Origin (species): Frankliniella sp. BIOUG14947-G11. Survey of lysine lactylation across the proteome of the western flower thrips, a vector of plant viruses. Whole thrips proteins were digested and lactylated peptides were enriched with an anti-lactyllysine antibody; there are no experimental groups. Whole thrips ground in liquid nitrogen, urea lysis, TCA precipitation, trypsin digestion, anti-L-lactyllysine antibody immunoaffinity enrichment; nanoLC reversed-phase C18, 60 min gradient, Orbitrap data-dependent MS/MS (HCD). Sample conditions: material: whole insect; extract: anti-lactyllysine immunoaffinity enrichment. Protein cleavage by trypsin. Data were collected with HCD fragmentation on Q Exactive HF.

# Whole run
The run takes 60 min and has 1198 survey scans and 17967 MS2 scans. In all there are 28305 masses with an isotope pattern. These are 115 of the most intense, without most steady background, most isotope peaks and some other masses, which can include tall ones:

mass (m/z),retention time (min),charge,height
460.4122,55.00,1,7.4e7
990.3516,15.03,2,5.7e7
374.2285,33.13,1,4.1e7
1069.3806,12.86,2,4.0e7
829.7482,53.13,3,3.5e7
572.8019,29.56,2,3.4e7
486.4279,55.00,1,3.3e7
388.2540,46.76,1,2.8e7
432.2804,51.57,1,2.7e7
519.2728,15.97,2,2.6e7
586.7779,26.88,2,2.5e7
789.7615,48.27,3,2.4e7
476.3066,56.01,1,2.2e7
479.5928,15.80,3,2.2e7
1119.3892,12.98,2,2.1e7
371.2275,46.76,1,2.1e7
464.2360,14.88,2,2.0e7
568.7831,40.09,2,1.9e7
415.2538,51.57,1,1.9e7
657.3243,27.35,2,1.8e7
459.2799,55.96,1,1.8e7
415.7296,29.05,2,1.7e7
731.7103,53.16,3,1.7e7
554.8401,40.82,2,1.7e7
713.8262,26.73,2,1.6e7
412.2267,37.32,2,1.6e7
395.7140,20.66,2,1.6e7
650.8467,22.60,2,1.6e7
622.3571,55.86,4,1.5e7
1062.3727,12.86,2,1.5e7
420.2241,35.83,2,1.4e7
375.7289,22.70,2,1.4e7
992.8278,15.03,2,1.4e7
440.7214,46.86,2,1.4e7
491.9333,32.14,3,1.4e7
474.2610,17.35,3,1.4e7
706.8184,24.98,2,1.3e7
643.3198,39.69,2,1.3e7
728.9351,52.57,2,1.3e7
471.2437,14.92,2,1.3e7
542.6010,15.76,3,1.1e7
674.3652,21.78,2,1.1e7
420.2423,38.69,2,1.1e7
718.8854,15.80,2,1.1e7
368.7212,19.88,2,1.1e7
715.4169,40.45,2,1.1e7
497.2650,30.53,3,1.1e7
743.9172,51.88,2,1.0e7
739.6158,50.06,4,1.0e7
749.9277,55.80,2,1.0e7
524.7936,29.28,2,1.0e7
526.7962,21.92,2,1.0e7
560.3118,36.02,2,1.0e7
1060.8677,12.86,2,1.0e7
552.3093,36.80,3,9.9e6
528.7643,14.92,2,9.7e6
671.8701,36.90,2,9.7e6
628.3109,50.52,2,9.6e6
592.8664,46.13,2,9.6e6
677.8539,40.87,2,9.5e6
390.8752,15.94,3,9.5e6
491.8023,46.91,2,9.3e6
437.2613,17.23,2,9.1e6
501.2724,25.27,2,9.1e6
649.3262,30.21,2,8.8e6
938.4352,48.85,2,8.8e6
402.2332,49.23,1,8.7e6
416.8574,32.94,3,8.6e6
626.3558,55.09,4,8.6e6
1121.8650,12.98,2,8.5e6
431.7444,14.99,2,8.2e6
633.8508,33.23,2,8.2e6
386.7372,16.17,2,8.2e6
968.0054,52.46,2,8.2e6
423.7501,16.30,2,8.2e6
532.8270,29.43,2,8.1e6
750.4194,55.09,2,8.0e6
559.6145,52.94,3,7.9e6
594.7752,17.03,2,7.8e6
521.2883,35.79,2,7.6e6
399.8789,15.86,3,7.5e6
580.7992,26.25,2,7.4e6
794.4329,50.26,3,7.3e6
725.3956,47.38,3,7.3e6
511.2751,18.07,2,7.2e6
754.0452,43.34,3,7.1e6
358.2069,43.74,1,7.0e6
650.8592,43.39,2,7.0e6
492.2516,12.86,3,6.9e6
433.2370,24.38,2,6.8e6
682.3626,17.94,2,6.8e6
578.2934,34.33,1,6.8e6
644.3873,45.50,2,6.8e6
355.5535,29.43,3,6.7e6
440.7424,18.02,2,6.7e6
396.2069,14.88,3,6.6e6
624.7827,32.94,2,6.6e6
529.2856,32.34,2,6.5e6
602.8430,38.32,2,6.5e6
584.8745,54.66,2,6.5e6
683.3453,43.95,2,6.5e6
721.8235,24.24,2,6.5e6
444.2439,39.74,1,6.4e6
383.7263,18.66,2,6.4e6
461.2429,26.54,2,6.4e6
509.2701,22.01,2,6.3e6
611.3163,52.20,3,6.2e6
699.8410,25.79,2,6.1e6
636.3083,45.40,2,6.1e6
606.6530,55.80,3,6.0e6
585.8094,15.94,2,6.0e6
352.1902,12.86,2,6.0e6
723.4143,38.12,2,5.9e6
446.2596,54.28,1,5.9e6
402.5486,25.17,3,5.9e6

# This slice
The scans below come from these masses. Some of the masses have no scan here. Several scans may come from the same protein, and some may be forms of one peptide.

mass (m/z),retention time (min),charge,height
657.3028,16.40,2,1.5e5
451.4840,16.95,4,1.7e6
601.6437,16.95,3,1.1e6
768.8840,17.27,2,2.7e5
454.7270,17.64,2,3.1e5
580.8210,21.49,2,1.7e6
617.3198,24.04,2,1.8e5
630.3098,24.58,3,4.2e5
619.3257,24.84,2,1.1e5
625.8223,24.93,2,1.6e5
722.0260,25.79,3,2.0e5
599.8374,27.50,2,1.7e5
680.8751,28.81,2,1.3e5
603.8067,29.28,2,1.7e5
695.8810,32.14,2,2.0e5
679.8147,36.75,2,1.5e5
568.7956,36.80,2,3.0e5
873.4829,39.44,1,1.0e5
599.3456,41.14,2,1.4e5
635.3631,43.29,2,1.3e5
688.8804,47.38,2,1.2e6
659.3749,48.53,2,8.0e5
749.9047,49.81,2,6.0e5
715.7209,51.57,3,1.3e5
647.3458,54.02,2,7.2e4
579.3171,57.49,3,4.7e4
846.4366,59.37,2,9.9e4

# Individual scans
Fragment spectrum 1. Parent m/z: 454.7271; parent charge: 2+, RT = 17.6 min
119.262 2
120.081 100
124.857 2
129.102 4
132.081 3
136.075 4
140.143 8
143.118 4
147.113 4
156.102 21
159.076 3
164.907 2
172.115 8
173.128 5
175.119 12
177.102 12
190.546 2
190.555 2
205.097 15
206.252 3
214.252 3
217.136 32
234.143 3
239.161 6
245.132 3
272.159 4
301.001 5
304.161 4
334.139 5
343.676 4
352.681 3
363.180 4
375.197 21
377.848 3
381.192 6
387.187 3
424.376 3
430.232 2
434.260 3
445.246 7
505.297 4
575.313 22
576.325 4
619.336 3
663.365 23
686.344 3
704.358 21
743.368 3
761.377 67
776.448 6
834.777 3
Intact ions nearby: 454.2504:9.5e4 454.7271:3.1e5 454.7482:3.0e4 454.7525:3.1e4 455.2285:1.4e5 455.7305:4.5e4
Peptide candidates:
1. FGEK[+72.0211]AER (confidence 0.90)
Protein: Phenoloxidase 2 (LOC113205978, A0A6J1SG99, Frankliniella occidentalis)
Matched peaks: imm F 120.081, y1+ 175.119, a2+ 177.102, b2+ 205.097, K[+72.0211]A internal 272.159, y2+ 304.161, b3+ 334.139, y5-H2O++ 343.676, y5++ 352.681, y3+ 375.197, y6++ 381.192, GEK[+72.0211] internal 387.187, y4+ 575.313, y5-H2O+ 686.344, y5+ 704.358, y6-H2O+ 743.368, y6+ 761.377

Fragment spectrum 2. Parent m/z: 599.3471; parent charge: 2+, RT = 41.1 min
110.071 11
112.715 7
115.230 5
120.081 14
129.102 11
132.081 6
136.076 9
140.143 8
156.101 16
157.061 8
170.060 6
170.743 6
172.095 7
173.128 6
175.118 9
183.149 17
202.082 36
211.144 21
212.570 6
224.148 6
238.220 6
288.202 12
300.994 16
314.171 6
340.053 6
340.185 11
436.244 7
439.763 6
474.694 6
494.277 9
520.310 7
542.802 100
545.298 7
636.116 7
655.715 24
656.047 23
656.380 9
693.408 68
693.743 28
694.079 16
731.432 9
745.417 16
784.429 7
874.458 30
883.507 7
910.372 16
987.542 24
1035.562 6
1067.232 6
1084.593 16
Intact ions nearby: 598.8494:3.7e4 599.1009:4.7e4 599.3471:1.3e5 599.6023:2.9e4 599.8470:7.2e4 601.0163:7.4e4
Peptide candidates:
1. IPLEK[+72.0211]LQER (confidence 0.90)
Protein: L-gulonate 3-dehydrogenase (LOC113211664, A0A6J1T2N9, Frankliniella occidentalis)
Matched peaks: y1+ 175.118, a2+ 183.149, b2+ 211.144, PLE internal 340.185, y7++ 494.277, y8++ 542.802, y4+ 545.298, y5+ 745.417, y6+ 874.458, y7+ 987.542, y8+ 1084.593

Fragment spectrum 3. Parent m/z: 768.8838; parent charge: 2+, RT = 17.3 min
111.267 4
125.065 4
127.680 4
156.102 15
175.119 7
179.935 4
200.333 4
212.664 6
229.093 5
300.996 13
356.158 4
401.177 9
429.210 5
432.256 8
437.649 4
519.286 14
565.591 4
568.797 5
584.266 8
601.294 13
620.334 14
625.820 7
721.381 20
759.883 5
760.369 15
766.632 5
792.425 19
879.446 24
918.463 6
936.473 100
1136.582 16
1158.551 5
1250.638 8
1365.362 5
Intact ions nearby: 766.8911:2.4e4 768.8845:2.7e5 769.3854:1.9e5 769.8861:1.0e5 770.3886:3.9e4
Peptide candidates:
1. ATNNK[+72.0211]GSATTSGSLR (confidence 0.90)
Protein: Titin (LOC113211101, A0A9C6U6V3, Frankliniella occidentalis)
Matched peaks: y1+ 175.119, NN internal 229.093, b4+ 401.177, NNK[+72.0211] internal 429.210, y4+ 432.256, y5+ 519.286, y11++ 568.797, b5-NH3+ 584.266, b5+ 601.294, y6+ 620.334, y12++ 625.820, y7+ 721.381, prec-H2O++ 759.883, prec-NH3++ 760.369, y8+ 792.425, y9+ 879.446, y10-H2O+ 918.463, y10+ 936.473, y11+ 1136.582, y12+ 1250.638

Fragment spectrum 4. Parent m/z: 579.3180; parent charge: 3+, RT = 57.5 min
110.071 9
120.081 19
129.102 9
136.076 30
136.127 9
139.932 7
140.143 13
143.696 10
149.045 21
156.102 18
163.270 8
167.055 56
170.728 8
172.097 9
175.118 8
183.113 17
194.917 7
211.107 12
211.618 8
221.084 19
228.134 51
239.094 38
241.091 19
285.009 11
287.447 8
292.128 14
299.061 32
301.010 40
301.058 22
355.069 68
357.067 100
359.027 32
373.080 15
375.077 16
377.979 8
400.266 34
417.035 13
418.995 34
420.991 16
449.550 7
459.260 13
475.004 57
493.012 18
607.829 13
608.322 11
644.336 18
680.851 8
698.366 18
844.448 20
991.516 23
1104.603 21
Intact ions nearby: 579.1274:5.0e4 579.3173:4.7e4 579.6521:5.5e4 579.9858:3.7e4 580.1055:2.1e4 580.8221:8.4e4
Peptide candidates:
1. LNIYQLFK[+72.0211]EDPKR (confidence 0.90)
Protein: Glucose-6-phosphate isomerase (LOC113209585, A0A6J1SQ90, Frankliniella occidentalis)
Matched peaks: imm F 120.081, imm Y 136.076, y1+ 175.118, b2-NH3+ 211.107, b2+ 228.134, y3+ 400.266, y9-H2O++ 607.829, y9-NH3++ 608.322, y5+ 644.336, y10++ 698.366, y6+ 844.448, y7+ 991.516, y8+ 1104.603

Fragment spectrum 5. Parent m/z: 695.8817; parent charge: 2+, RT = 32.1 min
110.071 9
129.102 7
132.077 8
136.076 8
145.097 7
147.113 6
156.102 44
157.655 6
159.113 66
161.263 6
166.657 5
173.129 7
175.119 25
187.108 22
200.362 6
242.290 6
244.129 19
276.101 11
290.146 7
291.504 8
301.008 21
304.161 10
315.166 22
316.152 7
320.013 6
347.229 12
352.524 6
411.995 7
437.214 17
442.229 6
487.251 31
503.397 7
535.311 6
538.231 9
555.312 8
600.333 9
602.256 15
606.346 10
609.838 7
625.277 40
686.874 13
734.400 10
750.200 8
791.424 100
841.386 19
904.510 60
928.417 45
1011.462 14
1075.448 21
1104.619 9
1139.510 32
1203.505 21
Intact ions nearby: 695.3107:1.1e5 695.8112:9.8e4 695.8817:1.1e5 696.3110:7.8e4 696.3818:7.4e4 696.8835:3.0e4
Peptide candidates:
1. ATNK[+72.0211]LGQATSSIK (confidence 0.90)
Protein: Titin (LOC113211101, A0A9C6U6V3, Frankliniella occidentalis)
Matched peaks: y1-H2O+ 129.102, a2+ 145.097, y1+ 147.113, y3+ 347.229, b4+ 487.251, y5+ 535.311, b5+ 600.333, y6+ 606.346, y11++ 609.838, prec-H2O++ 686.874, y7+ 734.400, y8+ 791.424, y9+ 904.510, y10+ 1104.619

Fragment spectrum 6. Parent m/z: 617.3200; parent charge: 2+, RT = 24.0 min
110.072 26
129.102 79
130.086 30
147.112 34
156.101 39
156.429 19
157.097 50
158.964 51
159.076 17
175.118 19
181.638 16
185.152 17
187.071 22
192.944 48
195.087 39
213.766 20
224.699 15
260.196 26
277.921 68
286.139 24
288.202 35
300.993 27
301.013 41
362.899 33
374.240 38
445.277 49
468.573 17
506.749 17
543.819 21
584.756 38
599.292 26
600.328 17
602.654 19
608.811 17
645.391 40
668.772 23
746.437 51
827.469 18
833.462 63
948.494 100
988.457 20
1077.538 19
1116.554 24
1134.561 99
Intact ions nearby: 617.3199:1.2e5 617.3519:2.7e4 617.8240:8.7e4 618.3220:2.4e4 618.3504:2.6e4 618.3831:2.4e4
Peptide candidates:
1. VGEDSTK[+72.0211]ANLK (confidence 0.90)
Protein: Titin (LOC113211101, A0A9C6U6V3, Frankliniella occidentalis)
Matched peaks: a2+ 129.102, y1-NH3+ 130.086, y1+ 147.112, b2+ 157.097, GE-CO internal 159.076, GE internal 187.071, y2+ 260.196, b3+ 286.139, y3+ 374.240, y4+ 445.277, prec-NH3++ 608.811, y5+ 645.391, y6+ 746.437, y7+ 833.462, y8+ 948.494, y9+ 1077.538, y10-H2O+ 1116.554, y10+ 1134.561

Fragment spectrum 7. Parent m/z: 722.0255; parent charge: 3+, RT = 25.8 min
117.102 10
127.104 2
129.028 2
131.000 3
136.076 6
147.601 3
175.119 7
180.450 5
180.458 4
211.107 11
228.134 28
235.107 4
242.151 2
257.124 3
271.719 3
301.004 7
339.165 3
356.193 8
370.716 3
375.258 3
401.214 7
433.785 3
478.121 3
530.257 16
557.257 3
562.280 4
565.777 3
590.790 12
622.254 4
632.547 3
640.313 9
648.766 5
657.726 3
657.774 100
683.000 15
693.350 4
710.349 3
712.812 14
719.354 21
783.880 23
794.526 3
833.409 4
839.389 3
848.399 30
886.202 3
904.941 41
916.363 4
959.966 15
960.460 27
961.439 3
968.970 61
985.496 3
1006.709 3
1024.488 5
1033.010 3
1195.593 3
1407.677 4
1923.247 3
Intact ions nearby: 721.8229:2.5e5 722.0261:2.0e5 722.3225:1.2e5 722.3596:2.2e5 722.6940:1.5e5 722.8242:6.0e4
Peptide candidates:
1. VQQLEEGK[+72.0211]GPQRPDEPER (confidence 0.90)
Protein: Titin (LOC113211101, A0A9C6U6V3, Frankliniella occidentalis)
Matched peaks: y1+ 175.119, b2-NH3+ 211.107, b2+ 228.134, QL internal 242.151, QQ internal 257.124, b3-NH3+ 339.165, b3+ 356.193, y3+ 401.214, y4+ 530.257, y9++ 562.280, y10++ 590.790, y12++ 719.354, y13++ 783.880, y14-H2O++ 839.389, y14++ 848.399, y15++ 904.941, y16-H2O++ 959.966, y16-NH3++ 960.460, y16++ 968.970, b9-NH3+ 1024.488

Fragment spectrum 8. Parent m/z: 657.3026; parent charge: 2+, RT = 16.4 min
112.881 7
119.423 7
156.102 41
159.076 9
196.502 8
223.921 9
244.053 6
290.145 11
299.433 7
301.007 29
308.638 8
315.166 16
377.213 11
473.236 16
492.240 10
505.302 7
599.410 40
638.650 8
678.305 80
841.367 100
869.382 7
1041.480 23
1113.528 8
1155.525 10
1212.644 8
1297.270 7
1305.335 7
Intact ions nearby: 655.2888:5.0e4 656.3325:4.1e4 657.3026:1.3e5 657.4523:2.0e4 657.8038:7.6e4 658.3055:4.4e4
Peptide candidates:
1. ASNK[+72.0211]YGEDTTR (confidence 0.90)
Protein: Titin (LOC113211101, A0A9C6U6V3, Frankliniella occidentalis)
Matched peaks: b2+ 159.076, NK[+72.0211] internal 315.166, y3+ 377.213, b4+ 473.236, y4+ 492.240, y6+ 678.305, y7+ 841.367, y8+ 1041.480, y9+ 1155.525

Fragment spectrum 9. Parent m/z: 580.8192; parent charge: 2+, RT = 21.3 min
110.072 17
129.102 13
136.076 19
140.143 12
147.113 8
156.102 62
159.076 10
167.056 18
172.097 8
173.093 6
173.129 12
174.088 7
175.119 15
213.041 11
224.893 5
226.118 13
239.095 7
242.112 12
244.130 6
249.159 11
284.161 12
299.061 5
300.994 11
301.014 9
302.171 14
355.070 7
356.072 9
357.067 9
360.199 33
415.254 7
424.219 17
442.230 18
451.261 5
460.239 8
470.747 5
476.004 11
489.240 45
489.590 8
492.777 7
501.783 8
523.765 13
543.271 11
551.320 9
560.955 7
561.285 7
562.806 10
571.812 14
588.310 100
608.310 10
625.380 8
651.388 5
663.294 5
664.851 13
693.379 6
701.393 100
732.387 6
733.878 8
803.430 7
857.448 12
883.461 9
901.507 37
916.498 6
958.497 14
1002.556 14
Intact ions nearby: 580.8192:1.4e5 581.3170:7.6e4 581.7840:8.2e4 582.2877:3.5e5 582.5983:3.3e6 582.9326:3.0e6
Peptide candidates:
1. GTTK[+72.0211]IVEGQR (confidence 0.90)
Protein: Titin (LOC113211101, A0A9C6U6V3, Frankliniella occidentalis)
Matched peaks: b2+ 159.076, y1+ 175.119, b3-H2O+ 242.112, TK[+72.0211]-H2O internal 284.161, TK[+72.0211] internal 302.171, y3+ 360.199, TK[+72.0211]I internal 415.254, b4-H2O+ 442.230, y7++ 451.261, b4+ 460.239, y4+ 489.240, y8-H2O++ 492.777, y8++ 501.783, prec-H2O++ 571.812, y5+ 588.310, y6+ 701.393, y7+ 901.507, y8+ 1002.556

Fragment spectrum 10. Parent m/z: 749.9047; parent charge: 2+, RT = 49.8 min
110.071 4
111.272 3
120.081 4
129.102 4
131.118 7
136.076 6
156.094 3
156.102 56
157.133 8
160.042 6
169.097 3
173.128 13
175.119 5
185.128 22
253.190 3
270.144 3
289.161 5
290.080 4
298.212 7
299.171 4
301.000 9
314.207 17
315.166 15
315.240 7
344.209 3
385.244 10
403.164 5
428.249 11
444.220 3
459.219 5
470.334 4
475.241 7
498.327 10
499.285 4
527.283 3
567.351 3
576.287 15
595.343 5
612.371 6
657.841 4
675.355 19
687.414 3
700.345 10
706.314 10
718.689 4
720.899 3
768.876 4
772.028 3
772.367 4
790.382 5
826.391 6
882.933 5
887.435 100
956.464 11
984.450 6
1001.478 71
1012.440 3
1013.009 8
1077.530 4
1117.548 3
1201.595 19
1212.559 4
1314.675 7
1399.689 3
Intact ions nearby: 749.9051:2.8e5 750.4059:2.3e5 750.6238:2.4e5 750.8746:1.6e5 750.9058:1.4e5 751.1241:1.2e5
Peptide candidates:
1. LALK[+72.0211]NPDVTWNR (confidence 0.90)
Protein: Cytochrome c oxidase subunit NDUFA4 (LOC113206739, A0A6J1SCH5, Frankliniella occidentalis)
Matched peaks: a2+ 157.133, y1+ 175.119, b2+ 185.128, y2+ 289.161, b3+ 298.212, LK[+72.0211] internal 314.207, K[+72.0211]N internal 315.166, ALK[+72.0211] internal 385.244, LK[+72.0211]N internal 428.249, y7++ 444.220, a4+ 470.334, y3+ 475.241, b4+ 498.327, ALK[+72.0211]N internal 499.285, y4+ 576.287, b5-NH3+ 595.343, b5+ 612.371, y10++ 657.841, y5+ 675.355, y6-H2O+ 772.367, y6+ 790.382, y7+ 887.435, y8-NH3+ 984.450, y8+ 1001.478, y9+ 1201.595, y10+ 1314.675

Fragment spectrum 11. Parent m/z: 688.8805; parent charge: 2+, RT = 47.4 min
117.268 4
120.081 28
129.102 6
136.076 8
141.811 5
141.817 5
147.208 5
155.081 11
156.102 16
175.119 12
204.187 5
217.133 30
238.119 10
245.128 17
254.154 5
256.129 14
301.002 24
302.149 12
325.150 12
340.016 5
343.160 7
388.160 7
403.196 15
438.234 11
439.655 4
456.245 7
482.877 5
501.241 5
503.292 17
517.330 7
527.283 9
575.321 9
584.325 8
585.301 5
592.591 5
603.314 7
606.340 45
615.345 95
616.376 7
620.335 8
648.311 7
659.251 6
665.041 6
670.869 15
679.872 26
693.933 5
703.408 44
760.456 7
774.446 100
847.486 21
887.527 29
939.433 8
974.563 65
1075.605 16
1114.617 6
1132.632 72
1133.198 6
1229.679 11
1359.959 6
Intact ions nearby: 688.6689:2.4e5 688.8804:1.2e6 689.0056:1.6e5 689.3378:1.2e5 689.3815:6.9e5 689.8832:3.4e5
Peptide candidates:
1. FPGTSIASLK[+72.0211]QR (confidence 0.90)
Protein: Cytochrome c oxidase subunit NDUFA4 (LOC113206739, A0A6J1SCH5, Frankliniella occidentalis)
Matched peaks: imm F 120.081, PG internal 155.081, y1+ 175.119, a2+ 217.133, PGT-H2O internal 238.119, b2+ 245.128, PGT internal 256.129, b3+ 302.149, PGTS internal 343.160, b4+ 403.196, PGTSI internal 456.245, y3+ 503.292, PGTSIA internal 527.283, a6+ 575.321, b6-H2O+ 585.301, b6+ 603.314, y11-H2O++ 606.340, y11++ 615.345, y4+ 616.376, prec-H2O++ 679.872, y5+ 703.408, y6+ 774.446, y7+ 887.527, y8+ 974.563, y9+ 1075.605, y10-H2O+ 1114.617, y10+ 1132.632, y11+ 1229.679

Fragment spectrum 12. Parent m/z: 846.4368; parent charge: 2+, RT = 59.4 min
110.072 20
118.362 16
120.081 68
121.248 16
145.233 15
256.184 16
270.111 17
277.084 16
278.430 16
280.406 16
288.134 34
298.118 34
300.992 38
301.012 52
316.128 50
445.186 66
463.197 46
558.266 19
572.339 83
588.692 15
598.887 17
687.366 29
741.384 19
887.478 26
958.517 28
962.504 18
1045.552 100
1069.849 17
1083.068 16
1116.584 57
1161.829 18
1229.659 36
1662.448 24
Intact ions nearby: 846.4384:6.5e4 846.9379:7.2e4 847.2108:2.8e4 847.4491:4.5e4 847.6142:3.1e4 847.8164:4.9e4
Peptide candidates:
1. EWFLASAK[+72.0211]DPSAVAK (confidence 0.90)
Protein: Glucose-6-phosphate isomerase (LOC113209585, A0A6J1SQ90, Frankliniella occidentalis)
Matched peaks: imm F 120.081, a2+ 288.134, b2-H2O+ 298.118, b2+ 316.128, b3-H2O+ 445.186, b3+ 463.197, b4-H2O+ 558.266, y6+ 572.339, y7+ 687.366, y8+ 887.478, y9+ 958.517, y10+ 1045.552, y11+ 1116.584, y12+ 1229.659

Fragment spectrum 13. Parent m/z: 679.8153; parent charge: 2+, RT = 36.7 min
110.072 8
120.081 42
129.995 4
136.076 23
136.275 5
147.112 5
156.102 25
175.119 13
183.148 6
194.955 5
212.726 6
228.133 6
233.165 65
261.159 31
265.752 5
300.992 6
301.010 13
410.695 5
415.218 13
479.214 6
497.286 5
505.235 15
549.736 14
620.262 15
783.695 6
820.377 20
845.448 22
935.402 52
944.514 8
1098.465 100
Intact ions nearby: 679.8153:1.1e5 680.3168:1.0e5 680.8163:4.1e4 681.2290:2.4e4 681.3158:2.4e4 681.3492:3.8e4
Peptide candidates:
1. FIYDK[+72.0211]DQSDR (confidence 0.90)
Protein: Eukaryotic translation initiation factor 3 subunit C (LOC113206813, A0A6J1SDU7, Frankliniella occidentalis)
Matched peaks: imm F 120.081, imm Y 136.076, y1+ 175.119, a2+ 233.165, b2+ 261.159, y6++ 410.695, YDK[+72.0211] internal 479.214, y4+ 505.235, y8++ 549.736, y5+ 620.262, y6+ 820.377, y7+ 935.402, y8+ 1098.465

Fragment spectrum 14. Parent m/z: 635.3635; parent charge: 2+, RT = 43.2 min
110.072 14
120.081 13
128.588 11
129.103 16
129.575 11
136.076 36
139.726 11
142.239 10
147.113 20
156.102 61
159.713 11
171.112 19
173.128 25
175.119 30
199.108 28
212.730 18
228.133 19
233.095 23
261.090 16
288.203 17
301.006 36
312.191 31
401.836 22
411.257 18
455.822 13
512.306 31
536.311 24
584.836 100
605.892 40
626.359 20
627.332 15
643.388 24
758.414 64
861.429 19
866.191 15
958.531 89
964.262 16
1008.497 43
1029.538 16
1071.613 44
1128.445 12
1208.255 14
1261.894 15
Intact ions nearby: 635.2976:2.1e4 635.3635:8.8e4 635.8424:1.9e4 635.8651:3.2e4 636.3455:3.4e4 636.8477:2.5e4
Peptide candidates:
1. TPIK[+72.0211]DQLNIR (confidence 0.90)
Protein: Titin (LOC113211101, A0A9C6U6V3, Frankliniella occidentalis)
Matched peaks: a2+ 171.112, y1+ 175.119, b2+ 199.108, LN internal 228.133, y2+ 288.203, b3+ 312.191, PIK[+72.0211] internal 411.257, b4+ 512.306, y8++ 536.311, y9++ 584.836, prec-H2O++ 626.359, b5+ 627.332, y5+ 643.388, y6+ 758.414, y7+ 958.531, y8+ 1071.613

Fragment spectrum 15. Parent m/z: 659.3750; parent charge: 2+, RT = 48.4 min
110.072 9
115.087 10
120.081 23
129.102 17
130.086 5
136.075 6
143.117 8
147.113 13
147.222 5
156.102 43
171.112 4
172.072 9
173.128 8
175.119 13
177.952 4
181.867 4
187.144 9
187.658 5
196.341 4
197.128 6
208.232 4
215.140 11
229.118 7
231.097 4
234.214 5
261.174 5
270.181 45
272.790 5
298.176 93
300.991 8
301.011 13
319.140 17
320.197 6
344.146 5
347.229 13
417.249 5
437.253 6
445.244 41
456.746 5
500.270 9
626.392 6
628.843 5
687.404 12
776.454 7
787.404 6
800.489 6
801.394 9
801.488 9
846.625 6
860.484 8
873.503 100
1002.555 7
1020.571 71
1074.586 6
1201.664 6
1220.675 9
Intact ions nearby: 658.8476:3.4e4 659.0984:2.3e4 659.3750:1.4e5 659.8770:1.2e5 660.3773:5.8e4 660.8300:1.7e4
Peptide candidates:
1. PK[+72.0211]FPGTSIASLK (confidence 0.90)
Protein: Cytochrome c oxidase subunit NDUFA4 (LOC113206739, A0A6J1SCH5, Frankliniella occidentalis)
Matched peaks: imm F 120.081, y1-H2O+ 129.102, y1-NH3+ 130.086, y1+ 147.113, a2+ 270.181, b2+ 298.176, y3+ 347.229, a3+ 417.249, y9++ 437.253, b3+ 445.244, y8+ 776.454, b7+ 787.404, y9+ 873.503, y10-H2O+ 1002.555, y10+ 1020.571

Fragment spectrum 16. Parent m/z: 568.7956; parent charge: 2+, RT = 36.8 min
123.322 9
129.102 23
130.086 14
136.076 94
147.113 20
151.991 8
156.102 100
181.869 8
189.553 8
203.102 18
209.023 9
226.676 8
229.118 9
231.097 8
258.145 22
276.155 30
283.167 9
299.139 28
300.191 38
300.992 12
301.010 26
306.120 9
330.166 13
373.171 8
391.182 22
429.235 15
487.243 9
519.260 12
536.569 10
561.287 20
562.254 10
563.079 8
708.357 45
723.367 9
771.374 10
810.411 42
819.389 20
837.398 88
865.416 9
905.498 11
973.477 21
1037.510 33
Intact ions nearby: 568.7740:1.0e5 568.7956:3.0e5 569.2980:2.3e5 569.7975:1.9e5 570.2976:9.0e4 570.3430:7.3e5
Peptide candidates:
1. VK[+72.0211]EFGIDEK (confidence 0.90)
Protein: Glucose-6-phosphate isomerase (LOC113209585, A0A6J1SQ90, Frankliniella occidentalis)
Matched peaks: y1-H2O+ 129.102, y1-NH3+ 130.086, y1+ 147.113, ID internal 229.118, y2-H2O+ 258.145, y2+ 276.155, b2-NH3+ 283.167, b2+ 300.191, K[+72.0211]E internal 330.166, y3-H2O+ 373.171, y3+ 391.182, b3+ 429.235, y4-NH3+ 487.243, y8++ 519.260, y5+ 561.287, y6+ 708.357, y7-H2O+ 819.389, y7+ 837.398, y8+ 1037.510

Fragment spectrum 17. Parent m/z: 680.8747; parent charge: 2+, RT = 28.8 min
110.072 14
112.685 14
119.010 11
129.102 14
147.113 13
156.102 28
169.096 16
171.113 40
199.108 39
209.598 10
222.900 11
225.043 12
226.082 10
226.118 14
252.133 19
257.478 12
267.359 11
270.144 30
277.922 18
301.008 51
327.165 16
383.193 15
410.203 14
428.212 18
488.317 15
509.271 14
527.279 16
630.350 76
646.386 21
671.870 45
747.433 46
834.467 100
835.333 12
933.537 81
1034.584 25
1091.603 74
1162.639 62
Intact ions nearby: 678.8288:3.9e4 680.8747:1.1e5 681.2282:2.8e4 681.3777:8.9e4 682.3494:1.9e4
Peptide candidates:
1. TPAGTVSTSAK[+72.0211]LR (confidence 0.90)
Protein: Titin (LOC113211101, A0A9C6U6V3, Frankliniella occidentalis)
Matched peaks: PA internal 169.096, a2+ 171.113, b2+ 199.108, PAG internal 226.118, b3-H2O+ 252.133, b3+ 270.144, b4+ 327.165, b5-H2O+ 410.203, b5+ 428.212, y3+ 488.317, b6-H2O+ 509.271, b6+ 527.279, y12++ 630.350, y5+ 646.386, prec-H2O++ 671.870, y6+ 747.433, y7+ 834.467, y8+ 933.537, y9+ 1034.584, y10+ 1091.603, y11+ 1162.639

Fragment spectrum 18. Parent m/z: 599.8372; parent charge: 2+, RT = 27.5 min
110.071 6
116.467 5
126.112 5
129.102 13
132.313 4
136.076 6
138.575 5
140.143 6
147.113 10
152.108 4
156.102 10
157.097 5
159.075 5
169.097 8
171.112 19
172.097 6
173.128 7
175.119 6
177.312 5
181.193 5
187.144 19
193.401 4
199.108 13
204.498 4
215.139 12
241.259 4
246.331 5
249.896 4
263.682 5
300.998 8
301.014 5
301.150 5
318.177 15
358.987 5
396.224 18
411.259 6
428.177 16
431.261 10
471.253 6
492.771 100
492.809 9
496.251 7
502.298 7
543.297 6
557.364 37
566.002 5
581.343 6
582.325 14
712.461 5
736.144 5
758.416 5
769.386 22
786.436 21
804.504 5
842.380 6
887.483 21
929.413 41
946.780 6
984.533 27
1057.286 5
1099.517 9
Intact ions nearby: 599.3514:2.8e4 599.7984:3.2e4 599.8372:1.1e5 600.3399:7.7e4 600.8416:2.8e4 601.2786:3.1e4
Peptide candidates:
1. LTPTNDPK[+72.0211]LK (confidence 0.90)
Protein: Titin (LOC113211101, A0A9C6U6V3, Frankliniella occidentalis)
Matched peaks: y1-H2O+ 129.102, y1+ 147.113, a2+ 187.144, b2+ 215.139, PK[+72.0211]L internal 411.259, PTND internal 428.177, y8++ 492.771, y9++ 543.297, y4+ 557.364, y6+ 786.436, y7+ 887.483, y8+ 984.533

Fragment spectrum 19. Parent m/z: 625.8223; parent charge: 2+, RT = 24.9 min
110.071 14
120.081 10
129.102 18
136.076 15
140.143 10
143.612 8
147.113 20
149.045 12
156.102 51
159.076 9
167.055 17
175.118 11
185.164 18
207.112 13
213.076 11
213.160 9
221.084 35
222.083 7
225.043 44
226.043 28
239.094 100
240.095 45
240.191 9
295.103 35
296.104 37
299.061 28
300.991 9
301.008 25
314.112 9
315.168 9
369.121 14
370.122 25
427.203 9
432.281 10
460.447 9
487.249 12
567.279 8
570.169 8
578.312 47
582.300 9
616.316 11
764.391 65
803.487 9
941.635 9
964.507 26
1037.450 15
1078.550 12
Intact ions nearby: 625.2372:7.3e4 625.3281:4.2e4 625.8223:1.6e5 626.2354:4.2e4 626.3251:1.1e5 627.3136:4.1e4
Peptide candidates:
1. ATNK[+72.0211]WGTATTK (confidence 0.90)
Protein: Titin (LOC113211101, A0A9C6U6V3, Frankliniella occidentalis)
Matched peaks: y1-H2O+ 129.102, y1+ 147.113, b4+ 487.249, y6+ 578.312, y7+ 764.391, y8+ 964.507, y9+ 1078.550

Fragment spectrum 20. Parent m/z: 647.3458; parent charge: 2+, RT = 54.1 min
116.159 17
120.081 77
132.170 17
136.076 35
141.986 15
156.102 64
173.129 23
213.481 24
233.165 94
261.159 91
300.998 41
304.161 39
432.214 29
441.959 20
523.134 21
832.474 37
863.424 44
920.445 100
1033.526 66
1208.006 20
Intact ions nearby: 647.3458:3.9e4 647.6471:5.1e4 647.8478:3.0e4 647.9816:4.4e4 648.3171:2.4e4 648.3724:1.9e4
Peptide candidates:
1. IFLGPK[+72.0211]FDER (confidence 0.40)
Protein: Phenoloxidase 2 (LOC113205978, A0A6J1SG99, Frankliniella occidentalis), if the peptide is right
Matched peaks: imm F 120.081, a2+ 233.165, b2+ 261.159, y2+ 304.161, y6++ 432.214, y6+ 863.424, y7+ 920.445, y8+ 1033.526

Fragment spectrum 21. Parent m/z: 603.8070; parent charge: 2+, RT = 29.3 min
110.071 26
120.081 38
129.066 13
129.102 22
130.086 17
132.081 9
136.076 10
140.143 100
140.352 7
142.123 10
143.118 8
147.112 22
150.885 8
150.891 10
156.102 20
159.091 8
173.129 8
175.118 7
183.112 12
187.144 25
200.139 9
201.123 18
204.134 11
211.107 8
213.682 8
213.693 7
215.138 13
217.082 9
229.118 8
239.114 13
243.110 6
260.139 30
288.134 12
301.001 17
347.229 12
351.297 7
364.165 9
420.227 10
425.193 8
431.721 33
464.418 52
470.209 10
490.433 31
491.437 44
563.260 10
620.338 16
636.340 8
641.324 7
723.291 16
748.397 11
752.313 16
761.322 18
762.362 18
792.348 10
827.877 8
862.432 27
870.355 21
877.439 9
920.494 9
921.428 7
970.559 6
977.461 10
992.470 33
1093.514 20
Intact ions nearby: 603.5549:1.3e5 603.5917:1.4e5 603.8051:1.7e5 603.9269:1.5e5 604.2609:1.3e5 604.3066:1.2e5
Peptide candidates:
1. LTDEQSWK[+72.0211]K (confidence 0.90)
Protein: Glucose-6-phosphate isomerase (LOC113209585, A0A6J1SQ90, Frankliniella occidentalis)
Matched peaks: y1-H2O+ 129.102, y1-NH3+ 130.086, y1+ 147.112, imm W 159.091, a2+ 187.144, b2+ 215.138, y2+ 347.229, y4+ 620.338, y5+ 748.397, y6+ 877.439, y7+ 992.470, y8+ 1093.514

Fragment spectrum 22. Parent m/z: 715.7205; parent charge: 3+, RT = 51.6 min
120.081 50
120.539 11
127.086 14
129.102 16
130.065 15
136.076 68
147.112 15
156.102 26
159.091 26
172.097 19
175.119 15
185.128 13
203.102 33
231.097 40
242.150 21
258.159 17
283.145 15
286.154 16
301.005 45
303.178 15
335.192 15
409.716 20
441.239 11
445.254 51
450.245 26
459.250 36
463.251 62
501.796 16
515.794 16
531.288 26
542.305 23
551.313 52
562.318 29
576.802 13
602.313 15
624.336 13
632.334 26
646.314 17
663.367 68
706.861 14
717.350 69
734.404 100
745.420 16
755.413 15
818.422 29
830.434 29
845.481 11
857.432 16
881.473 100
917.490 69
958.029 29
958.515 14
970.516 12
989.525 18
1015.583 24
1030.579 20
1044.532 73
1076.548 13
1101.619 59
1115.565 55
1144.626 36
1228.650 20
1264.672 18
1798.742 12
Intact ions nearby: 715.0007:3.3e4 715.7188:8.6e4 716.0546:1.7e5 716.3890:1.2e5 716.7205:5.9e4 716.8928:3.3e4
Peptide candidates: not identified

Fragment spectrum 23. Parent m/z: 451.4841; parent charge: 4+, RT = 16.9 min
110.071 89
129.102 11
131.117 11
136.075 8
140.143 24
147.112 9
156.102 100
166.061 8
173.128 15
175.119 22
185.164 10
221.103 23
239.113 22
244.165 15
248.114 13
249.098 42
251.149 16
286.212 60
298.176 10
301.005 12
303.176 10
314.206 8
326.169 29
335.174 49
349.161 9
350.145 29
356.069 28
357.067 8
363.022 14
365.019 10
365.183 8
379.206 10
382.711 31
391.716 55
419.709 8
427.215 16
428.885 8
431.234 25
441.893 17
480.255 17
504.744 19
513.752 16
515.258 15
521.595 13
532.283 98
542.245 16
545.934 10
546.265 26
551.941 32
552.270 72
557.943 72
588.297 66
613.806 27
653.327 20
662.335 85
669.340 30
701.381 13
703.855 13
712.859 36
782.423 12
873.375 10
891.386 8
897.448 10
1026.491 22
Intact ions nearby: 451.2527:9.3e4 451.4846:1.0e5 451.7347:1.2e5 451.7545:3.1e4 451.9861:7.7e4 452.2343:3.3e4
Peptide candidates:
1. LQHTPK[+72.0211]EDLHTQQR (confidence 0.90)
Protein: Probable cytochrome P450 49a1 (LOC113207095, A0A9C6XTY3, Frankliniella occidentalis)
Matched peaks: imm H 110.071, y1+ 175.119, HT-H2O internal 221.103, HT internal 239.113, LH internal 251.149, PK[+72.0211] internal 298.176, y2+ 303.176, y5-H2O++ 326.169, y5++ 335.174, b3+ 379.206, y6-H2O++ 382.711, y6++ 391.716, PK[+72.0211]E internal 427.215, y3+ 431.234, y10+++ 441.893, b4+ 480.255, y8-H2O++ 504.744, y8++ 513.752, y4-NH3+ 515.258, y4+ 532.283, PK[+72.0211]ED internal 542.245, y9++ 613.806, y10-H2O++ 653.327, y10++ 662.335, y5+ 669.340, y11-H2O++ 703.855, y11++ 712.859, y6+ 782.423, y7+ 897.448, y8+ 1026.491

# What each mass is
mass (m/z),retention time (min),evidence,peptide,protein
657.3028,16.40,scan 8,ASNK[+72.0211]YGEDTTR,Titin (A0A9C6U6V3)
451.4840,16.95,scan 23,LQHTPK[+72.0211]EDLHTQQR,Probable cytochrome P450 49a1 (A0A9C6XTY3)
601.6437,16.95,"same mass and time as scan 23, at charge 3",LQHTPK[+72.0211]EDLHTQQR,Probable cytochrome P450 49a1 (A0A9C6XTY3)
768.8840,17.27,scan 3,ATNNK[+72.0211]GSATTSGSLR,Titin (A0A9C6U6V3)
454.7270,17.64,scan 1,FGEK[+72.0211]AER,Phenoloxidase 2 (A0A6J1SG99)
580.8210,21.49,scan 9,GTTK[+72.0211]IVEGQR,Titin (A0A9C6U6V3)
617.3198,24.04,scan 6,VGEDSTK[+72.0211]ANLK,Titin (A0A9C6U6V3)
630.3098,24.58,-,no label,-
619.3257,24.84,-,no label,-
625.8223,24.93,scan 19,ATNK[+72.0211]WGTATTK,Titin (A0A9C6U6V3)
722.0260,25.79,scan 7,VQQLEEGK[+72.0211]GPQRPDEPER,Titin (A0A9C6U6V3)
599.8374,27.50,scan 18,LTPTNDPK[+72.0211]LK,Titin (A0A9C6U6V3)
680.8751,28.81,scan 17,TPAGTVSTSAK[+72.0211]LR,Titin (A0A9C6U6V3)
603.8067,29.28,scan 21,LTDEQSWK[+72.0211]K,Glucose-6-phosphate isomerase (A0A6J1SQ90)
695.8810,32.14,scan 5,ATNK[+72.0211]LGQATSSIK,Titin (A0A9C6U6V3)
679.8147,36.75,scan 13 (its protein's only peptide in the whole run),FIYDK[+72.0211]DQSDR,Eukaryotic translation initiation factor 3 subunit C (A0A6J1SDU7) (rests on one peptide)
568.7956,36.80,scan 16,VK[+72.0211]EFGIDEK,Glucose-6-phosphate isomerase (A0A6J1SQ90)
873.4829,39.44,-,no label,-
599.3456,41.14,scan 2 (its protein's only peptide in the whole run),IPLEK[+72.0211]LQER,L-gulonate 3-dehydrogenase (A0A6J1T2N9) (rests on one peptide)
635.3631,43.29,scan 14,TPIK[+72.0211]DQLNIR,Titin (A0A9C6U6V3)
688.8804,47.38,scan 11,FPGTSIASLK[+72.0211]QR,Cytochrome c oxidase subunit NDUFA4 (A0A6J1SCH5)
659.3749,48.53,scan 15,PK[+72.0211]FPGTSIASLK,Cytochrome c oxidase subunit NDUFA4 (A0A6J1SCH5)
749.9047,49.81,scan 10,LALK[+72.0211]NPDVTWNR,Cytochrome c oxidase subunit NDUFA4 (A0A6J1SCH5)
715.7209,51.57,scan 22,no label,-
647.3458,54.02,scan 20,IFLGPK[+72.0211]FDER (only a guess),"Phenoloxidase 2 (A0A6J1SG99), if the peptide is right"
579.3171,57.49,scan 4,LNIYQLFK[+72.0211]EDPKR,Glucose-6-phosphate isomerase (A0A6J1SQ90)
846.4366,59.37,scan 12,EWFLASAK[+72.0211]DPSAVAK,Glucose-6-phosphate isomerase (A0A6J1SQ90)

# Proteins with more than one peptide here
- Scans 3, 5, 6, 7, 8, 9, 14, 17, 18 and 19: 10 peptides of Titin (LOC113211101, A0A9C6U6V3, Frankliniella occidentalis). These scans cover residues 928-937, 1066-1075, 1935-1947, 2501-2518, 2865-2879, 3252-3262, 3389-3399, 3470-3479, 3798-3808 and 4813-4825 of its 13216 residues.
- Scans 4, 12, 16 and 21: 4 peptides of Glucose-6-phosphate isomerase (LOC113209585, A0A6J1SQ90, Frankliniella occidentalis). These scans cover residues 3-11, 23-35, 226-240 and 252-260 of its 552 residues.
- Scans 10, 11 and 15: 3 peptides of Cytochrome c oxidase subunit NDUFA4 (LOC113206739, A0A6J1SCH5, Frankliniella occidentalis). These scans cover residues 2-15 and 39-50 of its 82 residues.